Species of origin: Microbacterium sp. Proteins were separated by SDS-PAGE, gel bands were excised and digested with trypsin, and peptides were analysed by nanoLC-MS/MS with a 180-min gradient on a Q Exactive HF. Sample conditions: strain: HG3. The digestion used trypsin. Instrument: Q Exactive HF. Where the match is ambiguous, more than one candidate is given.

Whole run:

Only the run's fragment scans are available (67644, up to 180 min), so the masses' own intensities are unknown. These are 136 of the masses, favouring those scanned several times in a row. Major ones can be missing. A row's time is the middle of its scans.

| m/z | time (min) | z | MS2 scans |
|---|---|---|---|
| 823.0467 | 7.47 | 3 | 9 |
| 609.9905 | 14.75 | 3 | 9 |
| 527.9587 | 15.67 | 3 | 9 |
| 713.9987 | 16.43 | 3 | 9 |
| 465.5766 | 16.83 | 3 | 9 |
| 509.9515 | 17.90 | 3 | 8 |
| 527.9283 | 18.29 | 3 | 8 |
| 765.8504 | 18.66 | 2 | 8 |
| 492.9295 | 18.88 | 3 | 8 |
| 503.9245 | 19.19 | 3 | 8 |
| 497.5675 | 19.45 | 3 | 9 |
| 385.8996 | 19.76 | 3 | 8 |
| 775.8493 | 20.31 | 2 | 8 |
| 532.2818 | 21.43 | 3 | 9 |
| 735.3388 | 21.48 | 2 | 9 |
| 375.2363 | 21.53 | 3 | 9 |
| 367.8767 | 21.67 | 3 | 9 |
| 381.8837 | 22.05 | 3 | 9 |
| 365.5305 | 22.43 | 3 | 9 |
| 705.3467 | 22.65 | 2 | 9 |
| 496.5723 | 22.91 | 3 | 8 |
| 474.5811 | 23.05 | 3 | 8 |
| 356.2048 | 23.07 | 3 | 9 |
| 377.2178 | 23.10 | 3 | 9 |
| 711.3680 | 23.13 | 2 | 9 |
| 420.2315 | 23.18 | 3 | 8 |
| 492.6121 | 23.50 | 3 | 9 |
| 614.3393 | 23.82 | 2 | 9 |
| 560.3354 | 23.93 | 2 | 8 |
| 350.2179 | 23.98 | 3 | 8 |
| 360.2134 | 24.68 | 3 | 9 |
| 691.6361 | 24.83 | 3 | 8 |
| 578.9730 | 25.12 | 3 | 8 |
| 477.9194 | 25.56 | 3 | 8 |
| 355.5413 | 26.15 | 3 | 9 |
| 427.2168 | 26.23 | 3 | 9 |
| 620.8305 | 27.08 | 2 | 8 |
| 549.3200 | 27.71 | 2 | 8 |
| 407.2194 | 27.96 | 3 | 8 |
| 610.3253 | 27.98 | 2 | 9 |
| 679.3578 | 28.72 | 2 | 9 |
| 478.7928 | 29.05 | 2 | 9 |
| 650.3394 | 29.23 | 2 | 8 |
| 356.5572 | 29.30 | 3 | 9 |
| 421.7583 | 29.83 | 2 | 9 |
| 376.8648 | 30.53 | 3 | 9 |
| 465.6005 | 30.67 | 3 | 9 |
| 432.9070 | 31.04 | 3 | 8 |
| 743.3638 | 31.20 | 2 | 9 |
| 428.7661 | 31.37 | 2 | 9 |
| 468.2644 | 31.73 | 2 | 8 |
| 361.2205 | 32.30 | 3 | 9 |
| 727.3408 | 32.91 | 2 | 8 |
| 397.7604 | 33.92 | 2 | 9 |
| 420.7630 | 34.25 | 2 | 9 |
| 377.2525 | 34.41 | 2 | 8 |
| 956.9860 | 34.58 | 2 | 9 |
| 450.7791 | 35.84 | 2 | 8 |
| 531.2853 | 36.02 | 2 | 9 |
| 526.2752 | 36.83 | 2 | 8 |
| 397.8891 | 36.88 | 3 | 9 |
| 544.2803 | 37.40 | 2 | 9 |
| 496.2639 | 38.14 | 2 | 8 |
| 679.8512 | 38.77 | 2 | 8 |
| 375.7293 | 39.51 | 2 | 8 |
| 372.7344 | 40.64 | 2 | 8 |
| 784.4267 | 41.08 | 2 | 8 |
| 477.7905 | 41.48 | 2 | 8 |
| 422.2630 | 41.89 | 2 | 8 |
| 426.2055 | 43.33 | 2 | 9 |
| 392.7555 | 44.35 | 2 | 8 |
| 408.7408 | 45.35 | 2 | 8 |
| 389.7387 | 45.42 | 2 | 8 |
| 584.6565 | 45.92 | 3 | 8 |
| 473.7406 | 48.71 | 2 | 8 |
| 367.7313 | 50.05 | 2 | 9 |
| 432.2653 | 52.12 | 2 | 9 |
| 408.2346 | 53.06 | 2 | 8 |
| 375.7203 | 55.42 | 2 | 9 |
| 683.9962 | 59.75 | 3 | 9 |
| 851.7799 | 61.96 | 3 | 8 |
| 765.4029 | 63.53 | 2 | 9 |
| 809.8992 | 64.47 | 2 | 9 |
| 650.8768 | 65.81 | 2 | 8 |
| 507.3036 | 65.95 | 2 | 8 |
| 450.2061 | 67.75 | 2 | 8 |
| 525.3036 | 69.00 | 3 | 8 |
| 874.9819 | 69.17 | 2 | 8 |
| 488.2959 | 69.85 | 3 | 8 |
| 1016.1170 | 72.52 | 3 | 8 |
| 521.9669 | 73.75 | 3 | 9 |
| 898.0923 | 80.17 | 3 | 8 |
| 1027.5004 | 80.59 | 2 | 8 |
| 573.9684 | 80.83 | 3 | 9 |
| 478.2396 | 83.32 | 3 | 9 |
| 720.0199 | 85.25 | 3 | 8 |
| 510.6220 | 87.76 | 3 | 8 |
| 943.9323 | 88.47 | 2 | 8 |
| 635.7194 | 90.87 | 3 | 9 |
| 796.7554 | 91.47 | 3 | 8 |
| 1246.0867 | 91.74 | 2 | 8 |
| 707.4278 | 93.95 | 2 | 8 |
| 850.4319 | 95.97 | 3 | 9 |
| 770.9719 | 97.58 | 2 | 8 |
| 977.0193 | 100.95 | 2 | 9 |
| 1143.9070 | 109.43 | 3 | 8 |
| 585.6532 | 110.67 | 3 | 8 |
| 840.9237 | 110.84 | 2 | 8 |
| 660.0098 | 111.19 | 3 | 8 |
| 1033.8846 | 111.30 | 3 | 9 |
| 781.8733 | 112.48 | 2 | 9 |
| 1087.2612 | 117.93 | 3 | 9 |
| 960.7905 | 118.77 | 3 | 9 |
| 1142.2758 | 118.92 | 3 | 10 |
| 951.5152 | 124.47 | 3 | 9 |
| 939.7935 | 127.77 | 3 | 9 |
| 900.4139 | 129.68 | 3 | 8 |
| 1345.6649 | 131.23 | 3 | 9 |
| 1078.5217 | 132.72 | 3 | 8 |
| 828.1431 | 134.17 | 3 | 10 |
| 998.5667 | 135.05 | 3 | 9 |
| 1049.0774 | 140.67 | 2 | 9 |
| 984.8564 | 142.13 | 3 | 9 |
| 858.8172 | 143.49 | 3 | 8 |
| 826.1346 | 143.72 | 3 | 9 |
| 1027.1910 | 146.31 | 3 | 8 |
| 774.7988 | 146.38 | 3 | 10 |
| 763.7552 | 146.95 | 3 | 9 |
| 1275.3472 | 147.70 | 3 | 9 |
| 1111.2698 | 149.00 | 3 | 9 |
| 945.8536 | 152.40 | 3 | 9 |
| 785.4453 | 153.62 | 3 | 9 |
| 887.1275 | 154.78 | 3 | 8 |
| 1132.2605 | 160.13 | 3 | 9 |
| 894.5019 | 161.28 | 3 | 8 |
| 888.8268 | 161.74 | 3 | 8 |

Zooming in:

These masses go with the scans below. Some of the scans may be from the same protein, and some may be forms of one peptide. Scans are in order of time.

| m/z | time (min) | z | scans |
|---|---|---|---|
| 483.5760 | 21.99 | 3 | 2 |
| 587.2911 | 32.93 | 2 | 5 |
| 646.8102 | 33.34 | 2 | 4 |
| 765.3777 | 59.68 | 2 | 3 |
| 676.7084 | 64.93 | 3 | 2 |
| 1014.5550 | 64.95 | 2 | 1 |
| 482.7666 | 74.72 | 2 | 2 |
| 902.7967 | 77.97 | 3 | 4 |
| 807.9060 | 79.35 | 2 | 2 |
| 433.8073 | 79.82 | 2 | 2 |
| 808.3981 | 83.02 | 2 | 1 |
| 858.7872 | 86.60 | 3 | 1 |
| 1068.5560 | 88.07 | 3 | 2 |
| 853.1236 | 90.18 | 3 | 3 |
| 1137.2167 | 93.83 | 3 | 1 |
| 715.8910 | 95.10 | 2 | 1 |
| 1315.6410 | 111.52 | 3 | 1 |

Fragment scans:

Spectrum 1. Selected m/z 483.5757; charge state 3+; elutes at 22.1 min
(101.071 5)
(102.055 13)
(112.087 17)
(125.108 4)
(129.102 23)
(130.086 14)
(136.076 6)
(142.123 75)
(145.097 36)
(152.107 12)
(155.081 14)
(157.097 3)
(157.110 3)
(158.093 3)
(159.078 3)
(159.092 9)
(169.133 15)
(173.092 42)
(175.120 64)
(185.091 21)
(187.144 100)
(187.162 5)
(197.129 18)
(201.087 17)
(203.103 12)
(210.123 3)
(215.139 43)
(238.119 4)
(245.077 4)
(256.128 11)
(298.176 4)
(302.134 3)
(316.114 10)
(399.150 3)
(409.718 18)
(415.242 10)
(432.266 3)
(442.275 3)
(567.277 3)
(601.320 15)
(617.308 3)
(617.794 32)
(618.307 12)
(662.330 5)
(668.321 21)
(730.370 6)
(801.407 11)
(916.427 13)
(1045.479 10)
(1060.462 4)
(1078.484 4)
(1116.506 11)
Putative peptide: ITTAEDAEWTRR, very strong
Source protein: 2-methylcitrate dehydratase (PWF71_15145, A0AAJ5VAD7, Microbacterium maritypicum)
Fragment ions: 175.120 is y1, 432.266 is y3, 409.718 is y6^2, 567.277 is y9^2, 617.794 is y10^2, 668.321 is y11^2, 215.139 is b2, 157.110 is y1-H2O, 158.093 is y1-NH3, 415.242 is y3-NH3, 601.320 is y4-NH3, 730.370 is y5-NH3, 801.407 is y6-NH3, 916.427 is y7-NH3, 1045.479 is y8-NH3, 1116.506 is y9-NH3, 197.129 is b2-H2O, 298.176 is b3-H2O, 187.144 is a2, 145.097 is internal TA-CO, 155.081 is internal TA-H2O, 173.092 is internal TA, 185.091 is internal TT-H2O, 201.087 is internal AE, 203.103 is internal TT, 245.077 is internal ED, 302.134 is internal TAE, 316.114 is internal AED, 102.055 is imm. E, 112.087 is imm. R-NH3, 159.092 is imm. W

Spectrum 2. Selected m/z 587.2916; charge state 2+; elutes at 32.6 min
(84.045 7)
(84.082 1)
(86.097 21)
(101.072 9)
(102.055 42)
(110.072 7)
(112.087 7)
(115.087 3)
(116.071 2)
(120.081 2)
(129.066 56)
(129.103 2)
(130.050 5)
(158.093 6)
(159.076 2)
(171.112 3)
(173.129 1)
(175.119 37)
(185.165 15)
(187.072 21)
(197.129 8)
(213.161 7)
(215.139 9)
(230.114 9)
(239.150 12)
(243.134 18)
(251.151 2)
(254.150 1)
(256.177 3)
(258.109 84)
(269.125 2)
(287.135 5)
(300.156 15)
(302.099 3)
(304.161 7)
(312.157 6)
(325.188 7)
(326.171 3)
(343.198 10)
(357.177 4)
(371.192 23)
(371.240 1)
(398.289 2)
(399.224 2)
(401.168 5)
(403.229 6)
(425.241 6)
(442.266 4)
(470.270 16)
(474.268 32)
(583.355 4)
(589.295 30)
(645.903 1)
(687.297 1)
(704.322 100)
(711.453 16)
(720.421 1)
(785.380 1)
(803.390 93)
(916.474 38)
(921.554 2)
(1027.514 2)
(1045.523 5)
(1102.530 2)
Putative peptide: AGELVDDAVER, very strong
Fragment ions: 175.119 is y1, 304.161 is y2, 403.229 is y3, 474.268 is y4, 589.295 is y5, 704.322 is y6, 803.390 is y7, 916.474 is y8, 1045.523 is y9, 1102.530 is y10, 129.066 is b2, 258.109 is b3, 371.192 is b4, 158.093 is y1-NH3, 287.135 is y2-NH3, 687.297 is y6-NH3, 785.380 is y7-H2O, 1027.514 is y9-H2O, 101.072 is a2, 230.114 is a3, 343.198 is a4, 159.076 is internal GE-CO, 171.112 is internal AV, 185.165 is internal LV-CO, 187.072 is internal GE, 213.161 is internal LV, 215.139 is internal EL-CO, 243.134 is internal EL, 300.156 is internal GEL, 302.099 is internal DDA, 399.224 is internal GELV, 401.168 is internal VDDA, 84.045 is imm. E-H2O, 86.097 is imm. L/I, 102.055 is imm. E, 112.087 is imm. R-NH3
Probably mixed in: VRVDIHTARPGIVIGR (3+), giving 256.177 is b2, 470.270 is b4, 583.355 is b5, 711.453 is y7, 720.421 is b6

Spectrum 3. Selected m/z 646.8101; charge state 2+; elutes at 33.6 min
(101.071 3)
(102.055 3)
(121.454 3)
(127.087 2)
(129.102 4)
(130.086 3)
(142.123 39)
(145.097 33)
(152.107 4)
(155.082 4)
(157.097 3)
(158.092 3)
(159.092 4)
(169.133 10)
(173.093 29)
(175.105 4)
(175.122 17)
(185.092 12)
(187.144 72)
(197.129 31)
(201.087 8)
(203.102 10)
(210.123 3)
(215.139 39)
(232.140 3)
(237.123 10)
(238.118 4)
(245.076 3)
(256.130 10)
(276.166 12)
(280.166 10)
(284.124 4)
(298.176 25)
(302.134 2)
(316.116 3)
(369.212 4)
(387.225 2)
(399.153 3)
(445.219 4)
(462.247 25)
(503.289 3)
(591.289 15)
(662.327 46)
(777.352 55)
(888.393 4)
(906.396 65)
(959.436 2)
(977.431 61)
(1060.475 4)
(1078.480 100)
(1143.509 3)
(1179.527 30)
Compared with scan 1, this peptide measures about 156.10 Da lighter. The peaks in common include scan 1's b2 and y1. Shifted by that mass: that scan's y3 to 276.166 (y2 here).
Putative peptide: ITTAEDAEWTR, very strong
Source protein: 2-methylcitrate dehydratase (PWF71_15145, A0AAJ5VAD7, Microbacterium maritypicum)
Fragment ions: 175.122 is y1, 276.166 is y2, 462.247 is y3, 591.289 is y4, 662.327 is y5, 777.352 is y6, 906.396 is y7, 977.431 is y8, 1078.480 is y9, 1179.527 is y10, 215.139 is b2, 387.225 is b4, 158.092 is y1-NH3, 445.219 is y3-NH3, 888.393 is y7-H2O, 1060.475 is y9-H2O, 197.129 is b2-H2O, 298.176 is b3-H2O, 369.212 is b4-H2O, 187.144 is a2, 145.097 is internal TA-CO, 155.082 is internal TA-H2O, 173.093 is internal TA, 185.092 is internal TT-H2O, 201.087 is internal AE, 203.102 is internal TT, 245.076 is internal ED, 284.124 is internal TAE-H2O, 302.134 is internal TAE, 316.116 is internal AED, 102.055 is imm. E, 159.092 is imm. W

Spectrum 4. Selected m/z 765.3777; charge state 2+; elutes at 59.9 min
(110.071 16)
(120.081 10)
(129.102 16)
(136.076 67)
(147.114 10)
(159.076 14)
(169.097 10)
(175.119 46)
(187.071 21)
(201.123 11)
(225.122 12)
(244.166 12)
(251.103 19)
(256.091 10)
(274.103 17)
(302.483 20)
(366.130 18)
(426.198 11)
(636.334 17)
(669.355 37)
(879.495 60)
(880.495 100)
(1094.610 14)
Putative peptide: DASYDVPLPAAGEPK, strong
Source protein: 2-methylcitrate dehydratase (PWF71_15145, A0AAJ5VAD7, Microbacterium maritypicum)
Fragment ions: 147.114 is y1, 244.166 is y2, 669.355 is y7, 879.495 is y9, 187.071 is b2, 274.103 is b3, 129.102 is y1-H2O, 256.091 is b3-H2O, 159.076 is a2, 169.097 is internal PA, 251.103 is internal SY, 366.130 is internal SYD, 426.198 is internal PAAGE, 136.076 is imm. Y

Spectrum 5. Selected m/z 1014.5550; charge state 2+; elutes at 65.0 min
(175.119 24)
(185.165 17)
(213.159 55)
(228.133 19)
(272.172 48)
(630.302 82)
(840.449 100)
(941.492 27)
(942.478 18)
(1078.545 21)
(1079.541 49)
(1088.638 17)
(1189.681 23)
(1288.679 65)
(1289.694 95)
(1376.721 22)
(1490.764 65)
Putative peptide: LVLNVNSPIHTPLPC(+57.02)TPR, strong
Fragment ions: 175.119 is y1, 272.172 is y2, 630.302 is y5, 941.492 is y8, 1078.545 is y9, 1288.679 is y11, 213.159 is b2, 185.165 is a2, 228.133 is internal LN

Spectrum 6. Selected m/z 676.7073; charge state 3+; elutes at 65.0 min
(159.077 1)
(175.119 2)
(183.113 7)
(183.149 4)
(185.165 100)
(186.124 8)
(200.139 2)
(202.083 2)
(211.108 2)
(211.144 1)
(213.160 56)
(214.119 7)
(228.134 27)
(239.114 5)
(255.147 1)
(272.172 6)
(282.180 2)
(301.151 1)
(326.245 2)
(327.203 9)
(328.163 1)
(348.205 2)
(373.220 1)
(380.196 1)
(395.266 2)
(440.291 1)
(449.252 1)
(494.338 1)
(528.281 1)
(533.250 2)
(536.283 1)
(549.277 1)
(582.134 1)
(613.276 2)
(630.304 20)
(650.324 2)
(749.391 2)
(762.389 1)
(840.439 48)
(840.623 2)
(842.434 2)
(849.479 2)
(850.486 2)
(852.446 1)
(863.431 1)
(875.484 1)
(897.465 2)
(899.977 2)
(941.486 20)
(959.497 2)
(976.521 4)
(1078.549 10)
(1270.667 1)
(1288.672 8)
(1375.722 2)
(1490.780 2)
The same neutral mass as scan 5, in a different charge state and at about the same time. The peaks in common include that scan's b2, y1, y2, y5, y8, y9 and y11.
Putative peptide: LVLNVNSPIHTPLPC(+57.02)TPR, very strong
Fragment ions: 175.119 is y1, 272.172 is y2, 373.220 is y3, 533.250 is y4, 630.304 is y5, 840.439 is y7, 941.486 is y8, 1078.549 is y9, 1288.672 is y11, 1375.722 is y12, 213.160 is b2, 326.245 is b3, 440.291 is b4, 255.147 is y2-NH3, 613.276 is y5-NH3, 1270.667 is y11-H2O, 899.977 is y16-NH3^2, 185.165 is a2, 183.149 is internal PI-CO, 186.124 is internal NV-CO, 200.139 is internal LN-CO, 202.083 is internal NS, 211.144 is internal PI, 214.119 is internal NV, 228.134 is internal LN, 239.114 is internal HT, 301.151 is internal VNS, 327.203 is internal VLN, 328.163 is internal NVN, 348.205 is internal PIH, 449.252 is internal PIHT

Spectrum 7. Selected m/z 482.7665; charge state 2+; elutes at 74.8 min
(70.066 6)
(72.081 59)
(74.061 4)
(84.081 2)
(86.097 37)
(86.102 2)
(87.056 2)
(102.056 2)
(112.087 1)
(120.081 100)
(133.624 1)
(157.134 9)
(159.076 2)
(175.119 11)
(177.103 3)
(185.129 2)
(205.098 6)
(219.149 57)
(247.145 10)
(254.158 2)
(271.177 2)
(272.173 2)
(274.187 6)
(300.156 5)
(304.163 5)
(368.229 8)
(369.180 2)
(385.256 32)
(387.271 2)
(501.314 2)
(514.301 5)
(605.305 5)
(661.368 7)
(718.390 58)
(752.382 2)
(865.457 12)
Putative peptide: VFGFEPRL, very strong
Source protein: Prolyl oligopeptidase family serine peptidase (NMQ05_06540, A0ACD4B934, Microbacterium maritypicum)
Fragment ions: 385.256 is y3, 514.301 is y4, 661.368 is y5, 718.390 is y6, 865.457 is y7, 247.145 is b2, 304.163 is b3, 271.177 is y2-NH3, 368.229 is y3-NH3, 219.149 is a2, 177.103 is internal FG-CO, 205.098 is internal FG, 70.066 is imm. P, 72.081 is imm. V, 86.097 is imm. L/I, 102.056 is imm. E, 112.087 is imm. R-NH3, 120.081 is imm. F

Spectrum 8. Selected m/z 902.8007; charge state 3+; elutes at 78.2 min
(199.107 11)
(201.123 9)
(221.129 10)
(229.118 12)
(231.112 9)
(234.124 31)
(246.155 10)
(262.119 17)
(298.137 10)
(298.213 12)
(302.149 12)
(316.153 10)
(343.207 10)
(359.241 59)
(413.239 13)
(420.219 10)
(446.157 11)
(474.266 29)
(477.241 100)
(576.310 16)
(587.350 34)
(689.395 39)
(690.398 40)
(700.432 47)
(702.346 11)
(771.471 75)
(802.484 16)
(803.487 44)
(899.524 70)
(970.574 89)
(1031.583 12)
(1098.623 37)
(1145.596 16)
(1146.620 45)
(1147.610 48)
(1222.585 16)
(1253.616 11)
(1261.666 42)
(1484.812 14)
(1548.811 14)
Putative peptide: AILDSYTKEHSAEYQAQALIDLAR, very strong
Source protein: 2-methylcitrate dehydratase (PWF71_15145, A0AAJ5VAD7, Microbacterium maritypicum)
Fragment ions: 246.155 is y2, 359.241 is y3, 474.266 is y4, 587.350 is y5, 700.432 is y6, 771.471 is y7, 899.524 is y8, 970.574 is y9, 1098.623 is y10, 1548.811 is y14, 298.213 is b3, 413.239 is b4, 1222.585 is b22-NH3^2, 201.123 is internal LD-CO, 229.118 is internal LD
Probably mixed in: VSENDIDEVILVGGSTR (2+), giving 420.219 is y4, 477.241 is y5, 576.310 is y6, 689.395 is y7

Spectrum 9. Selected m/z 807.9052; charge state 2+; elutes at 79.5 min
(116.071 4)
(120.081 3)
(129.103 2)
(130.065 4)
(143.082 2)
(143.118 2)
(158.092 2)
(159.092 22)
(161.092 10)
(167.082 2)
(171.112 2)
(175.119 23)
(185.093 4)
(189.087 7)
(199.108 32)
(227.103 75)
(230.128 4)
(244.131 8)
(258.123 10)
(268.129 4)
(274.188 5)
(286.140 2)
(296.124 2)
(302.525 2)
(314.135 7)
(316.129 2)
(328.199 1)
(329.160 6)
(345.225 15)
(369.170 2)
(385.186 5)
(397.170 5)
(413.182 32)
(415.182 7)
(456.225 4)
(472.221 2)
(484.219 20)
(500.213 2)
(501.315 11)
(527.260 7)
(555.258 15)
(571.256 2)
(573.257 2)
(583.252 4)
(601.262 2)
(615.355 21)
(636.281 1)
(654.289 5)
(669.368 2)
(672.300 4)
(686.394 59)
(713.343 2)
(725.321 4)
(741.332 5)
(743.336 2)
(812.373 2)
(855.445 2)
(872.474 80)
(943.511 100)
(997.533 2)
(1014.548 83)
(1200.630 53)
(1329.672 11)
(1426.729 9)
Putative peptide: TSPEWAAWANGVAVR, very strong
Source protein: 2-methylcitrate dehydratase (PWF71_15145, A0AAJ5VAD7, Microbacterium maritypicum)
Fragment ions: 175.119 is y1, 274.188 is y2, 345.225 is y3, 501.315 is y5, 615.355 is y6, 686.394 is y7, 872.474 is y8, 943.511 is y9, 1014.548 is y10, 1200.630 is y11, 1329.672 is y12, 1426.729 is y13, 189.087 is b2, 286.140 is b3, 415.182 is b4, 601.262 is b5, 672.300 is b6, 743.336 is b7, 158.092 is y1-NH3, 328.199 is y3-NH3, 669.368 is y7-NH3, 855.445 is y8-NH3, 268.129 is b3-H2O, 397.170 is b4-H2O, 583.252 is b5-H2O, 654.289 is b6-H2O, 725.321 is b7-H2O, 161.092 is a2, 143.082 is internal AA, 143.118 is internal VA-CO, 167.082 is internal SP-H2O, 171.112 is internal VA, 185.093 is internal SP, 199.108 is internal PE-CO, 227.103 is internal PE, 230.128 is internal WA-CO, 258.123 is internal WA, 296.124 is internal SPE-H2O, 314.135 is internal SPE, 316.129 is internal EW, 329.160 is internal WAA, 413.182 is internal PEW, 484.219 is internal PEWA, 500.213 is internal SPEW, 555.258 is internal PEWAA, 741.332 is internal PEWAAW, 159.092 is imm. W

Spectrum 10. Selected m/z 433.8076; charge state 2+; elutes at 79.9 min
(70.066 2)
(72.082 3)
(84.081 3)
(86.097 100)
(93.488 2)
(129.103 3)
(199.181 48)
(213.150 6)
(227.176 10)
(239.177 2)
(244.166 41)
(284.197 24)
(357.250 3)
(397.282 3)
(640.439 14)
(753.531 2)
Putative peptide: LLGLLLPK, very strong
Fragment ions: 244.166 is y2, 357.250 is y3, 640.439 is y6, 753.531 is y7, 227.176 is b2, 284.197 is b3, 397.282 is b4, 129.103 is y1-H2O, 199.181 is a2, 70.066 is imm. P, 84.081 is imm. K-NH3, 86.097 is imm. L/I

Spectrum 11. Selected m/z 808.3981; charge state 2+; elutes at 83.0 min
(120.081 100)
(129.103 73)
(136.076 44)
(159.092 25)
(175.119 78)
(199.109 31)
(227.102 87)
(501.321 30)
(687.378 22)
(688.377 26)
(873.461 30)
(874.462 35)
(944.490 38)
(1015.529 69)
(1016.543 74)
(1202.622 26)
Relative to scan 9, the neutral mass is about 0.99 Da heavier. Shared peaks include scan 9's y1 and y5. Moved by the same mass: that scan's y7 to 687.378, y8 to 873.461, y9 to 944.490, y10 to 1015.529.
Putative peptide: TSPEWAAWAN(+0.98)GVAVR, strong
Source protein: 2-methylcitrate dehydratase (PWF71_15145, A0AAJ5VAD7, Microbacterium maritypicum)
Fragment ions: 175.119 is y1, 501.321 is y5, 687.378 is y7, 873.461 is y8, 944.490 is y9, 1015.529 is y10, 159.092 is imm. W

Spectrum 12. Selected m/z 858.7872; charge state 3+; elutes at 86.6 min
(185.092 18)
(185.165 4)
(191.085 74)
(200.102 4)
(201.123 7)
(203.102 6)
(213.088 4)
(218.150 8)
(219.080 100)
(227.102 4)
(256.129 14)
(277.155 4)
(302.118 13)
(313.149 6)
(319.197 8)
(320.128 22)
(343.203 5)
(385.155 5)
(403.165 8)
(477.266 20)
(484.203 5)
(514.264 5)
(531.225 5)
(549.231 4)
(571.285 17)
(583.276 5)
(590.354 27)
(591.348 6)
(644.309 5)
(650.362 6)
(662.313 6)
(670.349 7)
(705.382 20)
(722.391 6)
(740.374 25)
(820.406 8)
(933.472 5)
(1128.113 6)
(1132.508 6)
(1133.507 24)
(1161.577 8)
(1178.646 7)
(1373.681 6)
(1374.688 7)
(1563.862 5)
Putative peptide: M(+15.99)ATTGALIGLRVPDVEIDDIGTTAK with an M+1 precursor, very strong
Fragment ions: 218.150 is y2, 319.197 is y3, 477.266 is y5, 590.354 is y6, 705.382 is y7, 820.406 is y8, 1373.681 is y13, 219.080 is b2, 320.128 is b3, 549.231 is b6, 662.313 is b7, 201.123 is y2-NH3, 256.129 is b3-CH4SO, 302.118 is b3-H2O, 403.165 is b4-H2O, 531.225 is b6-H2O, 644.309 is b7-H2O, 191.085 is a2, 185.092 is internal PD-CO, 203.102 is internal TT, 213.088 is internal PD, 1374.688 is y13 13C

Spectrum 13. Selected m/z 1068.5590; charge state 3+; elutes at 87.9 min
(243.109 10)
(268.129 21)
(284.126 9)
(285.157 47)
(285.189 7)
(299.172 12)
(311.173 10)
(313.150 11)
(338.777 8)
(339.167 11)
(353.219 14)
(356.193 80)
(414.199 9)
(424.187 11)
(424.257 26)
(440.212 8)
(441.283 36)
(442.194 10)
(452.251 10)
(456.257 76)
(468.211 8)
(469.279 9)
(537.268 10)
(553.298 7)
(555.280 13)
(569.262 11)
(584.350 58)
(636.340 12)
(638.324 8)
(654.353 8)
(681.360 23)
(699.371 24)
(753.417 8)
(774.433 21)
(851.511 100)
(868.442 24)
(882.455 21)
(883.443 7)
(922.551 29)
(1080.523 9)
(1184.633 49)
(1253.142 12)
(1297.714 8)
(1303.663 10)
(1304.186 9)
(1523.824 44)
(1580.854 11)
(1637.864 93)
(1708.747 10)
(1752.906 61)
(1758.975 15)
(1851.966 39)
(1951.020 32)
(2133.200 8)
Putative peptide: ALNGLETPDAGTIVVDGGPEIDFAPAVKPSPR, very strong
Fragment ions: 456.257 is y4, 584.350 is y5, 851.511 is y8, 922.551 is y9, 1184.633 is y11, 1297.714 is y12, 1523.824 is y14, 1580.854 is y15, 1637.864 is y16, 1752.906 is y17, 1851.966 is y18, 1951.020 is y19, 1253.142 is y25^2, 1303.663 is y26^2, 299.172 is b3, 356.193 is b4, 469.279 is b5, 699.371 is b7, 753.417 is y14-H2O^2, 868.442 is y17-NH3^2, 339.167 is b4-NH3, 452.251 is b5-NH3, 681.360 is b7-H2O, 441.283 is a5, 284.126 is internal PDA, 285.157 is internal LNG, 414.199 is internal NGLE, 442.194 is internal PDAGT, 555.280 is internal PDAGTI

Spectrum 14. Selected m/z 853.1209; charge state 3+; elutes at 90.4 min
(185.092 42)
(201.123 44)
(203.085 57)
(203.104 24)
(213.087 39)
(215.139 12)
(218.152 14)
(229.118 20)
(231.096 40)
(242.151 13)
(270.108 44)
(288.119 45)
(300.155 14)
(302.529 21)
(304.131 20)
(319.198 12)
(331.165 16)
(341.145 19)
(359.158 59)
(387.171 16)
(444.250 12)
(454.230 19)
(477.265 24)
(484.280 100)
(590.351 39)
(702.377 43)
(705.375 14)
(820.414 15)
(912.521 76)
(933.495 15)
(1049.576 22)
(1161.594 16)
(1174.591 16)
Putative peptide: MATTGALIGLRVPDVEIDDIGTTAK, strong
Fragment ions: 218.152 is y2, 319.198 is y3, 477.265 is y5, 590.351 is y6, 705.375 is y7, 820.414 is y8, 933.495 is y9, 1161.594 is y11, 203.085 is b2, 304.131 is b3, 201.123 is y2-NH3, 387.171 is b4-H2O, 242.151 is internal GAL

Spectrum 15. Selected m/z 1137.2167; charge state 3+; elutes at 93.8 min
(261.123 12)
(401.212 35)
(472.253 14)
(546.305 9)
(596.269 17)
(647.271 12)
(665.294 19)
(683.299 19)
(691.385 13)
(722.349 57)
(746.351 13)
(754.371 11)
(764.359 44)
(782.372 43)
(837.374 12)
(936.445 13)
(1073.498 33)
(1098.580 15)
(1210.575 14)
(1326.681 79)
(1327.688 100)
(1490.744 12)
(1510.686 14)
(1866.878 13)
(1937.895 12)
Putative peptide: ETLDHSVPYIFAVALQDGGWHHVDSYAPER, strong
Source protein: 2-methylcitrate dehydratase (PWF71_15145, A0AAJ5VAD7, Microbacterium maritypicum)
Fragment ions: 401.212 is y3, 472.253 is y4, 722.349 is y6, 837.374 is y7, 936.445 is y8, 1073.498 is y9, 1210.575 is y10, 1510.686 is y13, 1866.878 is y16, 1937.895 is y17, 596.269 is b5, 683.299 is b6, 782.372 is b7, 665.294 is b6-H2O, 764.359 is b7-H2O, 754.371 is a7, 261.123 is internal PY, 691.385 is internal PYIFAV

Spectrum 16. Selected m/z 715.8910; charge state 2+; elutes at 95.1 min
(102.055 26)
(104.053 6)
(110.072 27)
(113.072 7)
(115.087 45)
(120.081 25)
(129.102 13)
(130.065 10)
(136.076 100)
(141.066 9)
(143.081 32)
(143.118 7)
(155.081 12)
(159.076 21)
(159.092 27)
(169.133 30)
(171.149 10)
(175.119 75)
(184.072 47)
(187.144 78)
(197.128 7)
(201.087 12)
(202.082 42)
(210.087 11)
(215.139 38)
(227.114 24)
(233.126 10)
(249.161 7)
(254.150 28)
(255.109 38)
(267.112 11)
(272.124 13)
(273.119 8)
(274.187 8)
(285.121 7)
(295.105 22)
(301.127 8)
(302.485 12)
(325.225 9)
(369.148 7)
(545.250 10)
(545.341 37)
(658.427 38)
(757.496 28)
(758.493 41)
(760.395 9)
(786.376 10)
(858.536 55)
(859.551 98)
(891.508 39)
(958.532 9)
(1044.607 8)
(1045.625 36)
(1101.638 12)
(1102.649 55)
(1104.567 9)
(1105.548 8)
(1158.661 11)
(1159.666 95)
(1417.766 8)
Putative peptide: GGSAGGWTVLSALVR, very strong
Source protein: Prolyl oligopeptidase family serine peptidase (NMQ05_06540, A0ACD4B934, Microbacterium maritypicum)
Fragment ions: 175.119 is y1, 274.187 is y2, 545.341 is y5, 658.427 is y6, 757.496 is y7, 858.536 is y8, 1044.607 is y9, 1101.638 is y10, 1158.661 is y11, 202.082 is b3, 273.119 is b4, 184.072 is b3-H2O, 255.109 is b4-H2O, 369.148 is b6-H2O, 301.127 is internal GGW, 159.092 is imm. W

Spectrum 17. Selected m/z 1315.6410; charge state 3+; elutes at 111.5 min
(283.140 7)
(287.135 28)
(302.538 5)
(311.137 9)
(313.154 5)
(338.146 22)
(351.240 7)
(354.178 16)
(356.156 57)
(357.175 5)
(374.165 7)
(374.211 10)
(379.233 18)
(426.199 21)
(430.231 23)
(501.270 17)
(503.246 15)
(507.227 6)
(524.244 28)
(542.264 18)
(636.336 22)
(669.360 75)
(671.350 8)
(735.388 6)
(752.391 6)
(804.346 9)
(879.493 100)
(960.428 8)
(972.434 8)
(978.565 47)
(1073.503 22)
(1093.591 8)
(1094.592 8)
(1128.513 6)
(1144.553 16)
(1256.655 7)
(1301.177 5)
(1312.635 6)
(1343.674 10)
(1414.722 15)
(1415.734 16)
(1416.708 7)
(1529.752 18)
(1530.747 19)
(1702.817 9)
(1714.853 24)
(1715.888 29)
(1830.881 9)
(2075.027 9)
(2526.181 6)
Putative peptide: GQTSPAPIYEGEDGVIAWMLDGKDASYDVPLPAAGEPK, strong
Source protein: 2-methylcitrate dehydratase (PWF71_15145, A0AAJ5VAD7, Microbacterium maritypicum)
Fragment ions: 430.231 is y4, 501.270 is y5, 669.360 is y7, 879.493 is y9, 978.565 is y10, 1093.591 is y11, 1256.655 is y12, 1343.674 is y13, 1414.722 is y14, 1529.752 is y15, 1714.853 is y17, 287.135 is b3, 374.165 is b4, 542.264 is b6, 752.391 is b8, 356.156 is b4-H2O, 524.244 is b6-H2O, 357.175 is internal TSPA, 374.211 is internal PIY, 379.233 is internal PAPI, 426.199 is internal PAAGE, 1094.592 is y11 13C, 1415.734 is y14 13C, 1530.747 is y15 13C

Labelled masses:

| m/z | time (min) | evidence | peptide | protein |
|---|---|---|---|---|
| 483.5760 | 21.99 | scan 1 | ITTAEDAEWTRR | 2-methylcitrate dehydratase (A0AAJ5VAD7) |
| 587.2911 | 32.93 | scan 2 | AGELVDDAVER | - |
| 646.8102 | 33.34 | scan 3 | ITTAEDAEWTR | 2-methylcitrate dehydratase (A0AAJ5VAD7) |
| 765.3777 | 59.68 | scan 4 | DASYDVPLPAAGEPK | 2-methylcitrate dehydratase (A0AAJ5VAD7) |
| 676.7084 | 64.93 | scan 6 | LVLNVNSPIHTPLPC(+57.02)TPR | - |
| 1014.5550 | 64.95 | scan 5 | LVLNVNSPIHTPLPC(+57.02)TPR | - |
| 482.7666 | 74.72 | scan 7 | VFGFEPRL | Prolyl oligopeptidase family serine peptidase (A0ACD4B934) |
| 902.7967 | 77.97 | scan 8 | AILDSYTKEHSAEYQAQALIDLAR | 2-methylcitrate dehydratase (A0AAJ5VAD7) |
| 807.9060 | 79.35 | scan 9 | TSPEWAAWANGVAVR | 2-methylcitrate dehydratase (A0AAJ5VAD7) |
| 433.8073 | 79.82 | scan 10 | LLGLLLPK | - |
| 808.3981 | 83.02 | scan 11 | TSPEWAAWAN(+0.98)GVAVR | 2-methylcitrate dehydratase (A0AAJ5VAD7) |
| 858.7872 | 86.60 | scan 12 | M(+15.99)ATTGALIGLRVPDVEIDDIGTTAK with an M+1 precursor | - |
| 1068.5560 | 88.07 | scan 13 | ALNGLETPDAGTIVVDGGPEIDFAPAVKPSPR | - |
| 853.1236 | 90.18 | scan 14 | MATTGALIGLRVPDVEIDDIGTTAK | - |
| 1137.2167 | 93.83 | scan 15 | ETLDHSVPYIFAVALQDGGWHHVDSYAPER | 2-methylcitrate dehydratase (A0AAJ5VAD7) |
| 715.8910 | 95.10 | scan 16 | GGSAGGWTVLSALVR | Prolyl oligopeptidase family serine peptidase (A0ACD4B934) |
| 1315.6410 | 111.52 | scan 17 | GQTSPAPIYEGEDGVIAWMLDGKDASYDVPLPAAGEPK | 2-methylcitrate dehydratase (A0AAJ5VAD7) |

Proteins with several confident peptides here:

- Scans 1, 3, 4, 8, 9, 11, 15 and 17: 7 peptides of 2-methylcitrate dehydratase (PWF71_15145, A0AAJ5VAD7, Microbacterium maritypicum). These scans cover residues 94-108, 242-279, 281-304, 351-380 and 393-404 of its 508 residues.
- Scans 7 and 16: 2 peptides of Prolyl oligopeptidase family serine peptidase (NMQ05_06540, A0ACD4B934, Microbacterium maritypicum). These scans cover residues 482-496 and 619-626 of its 626 residues.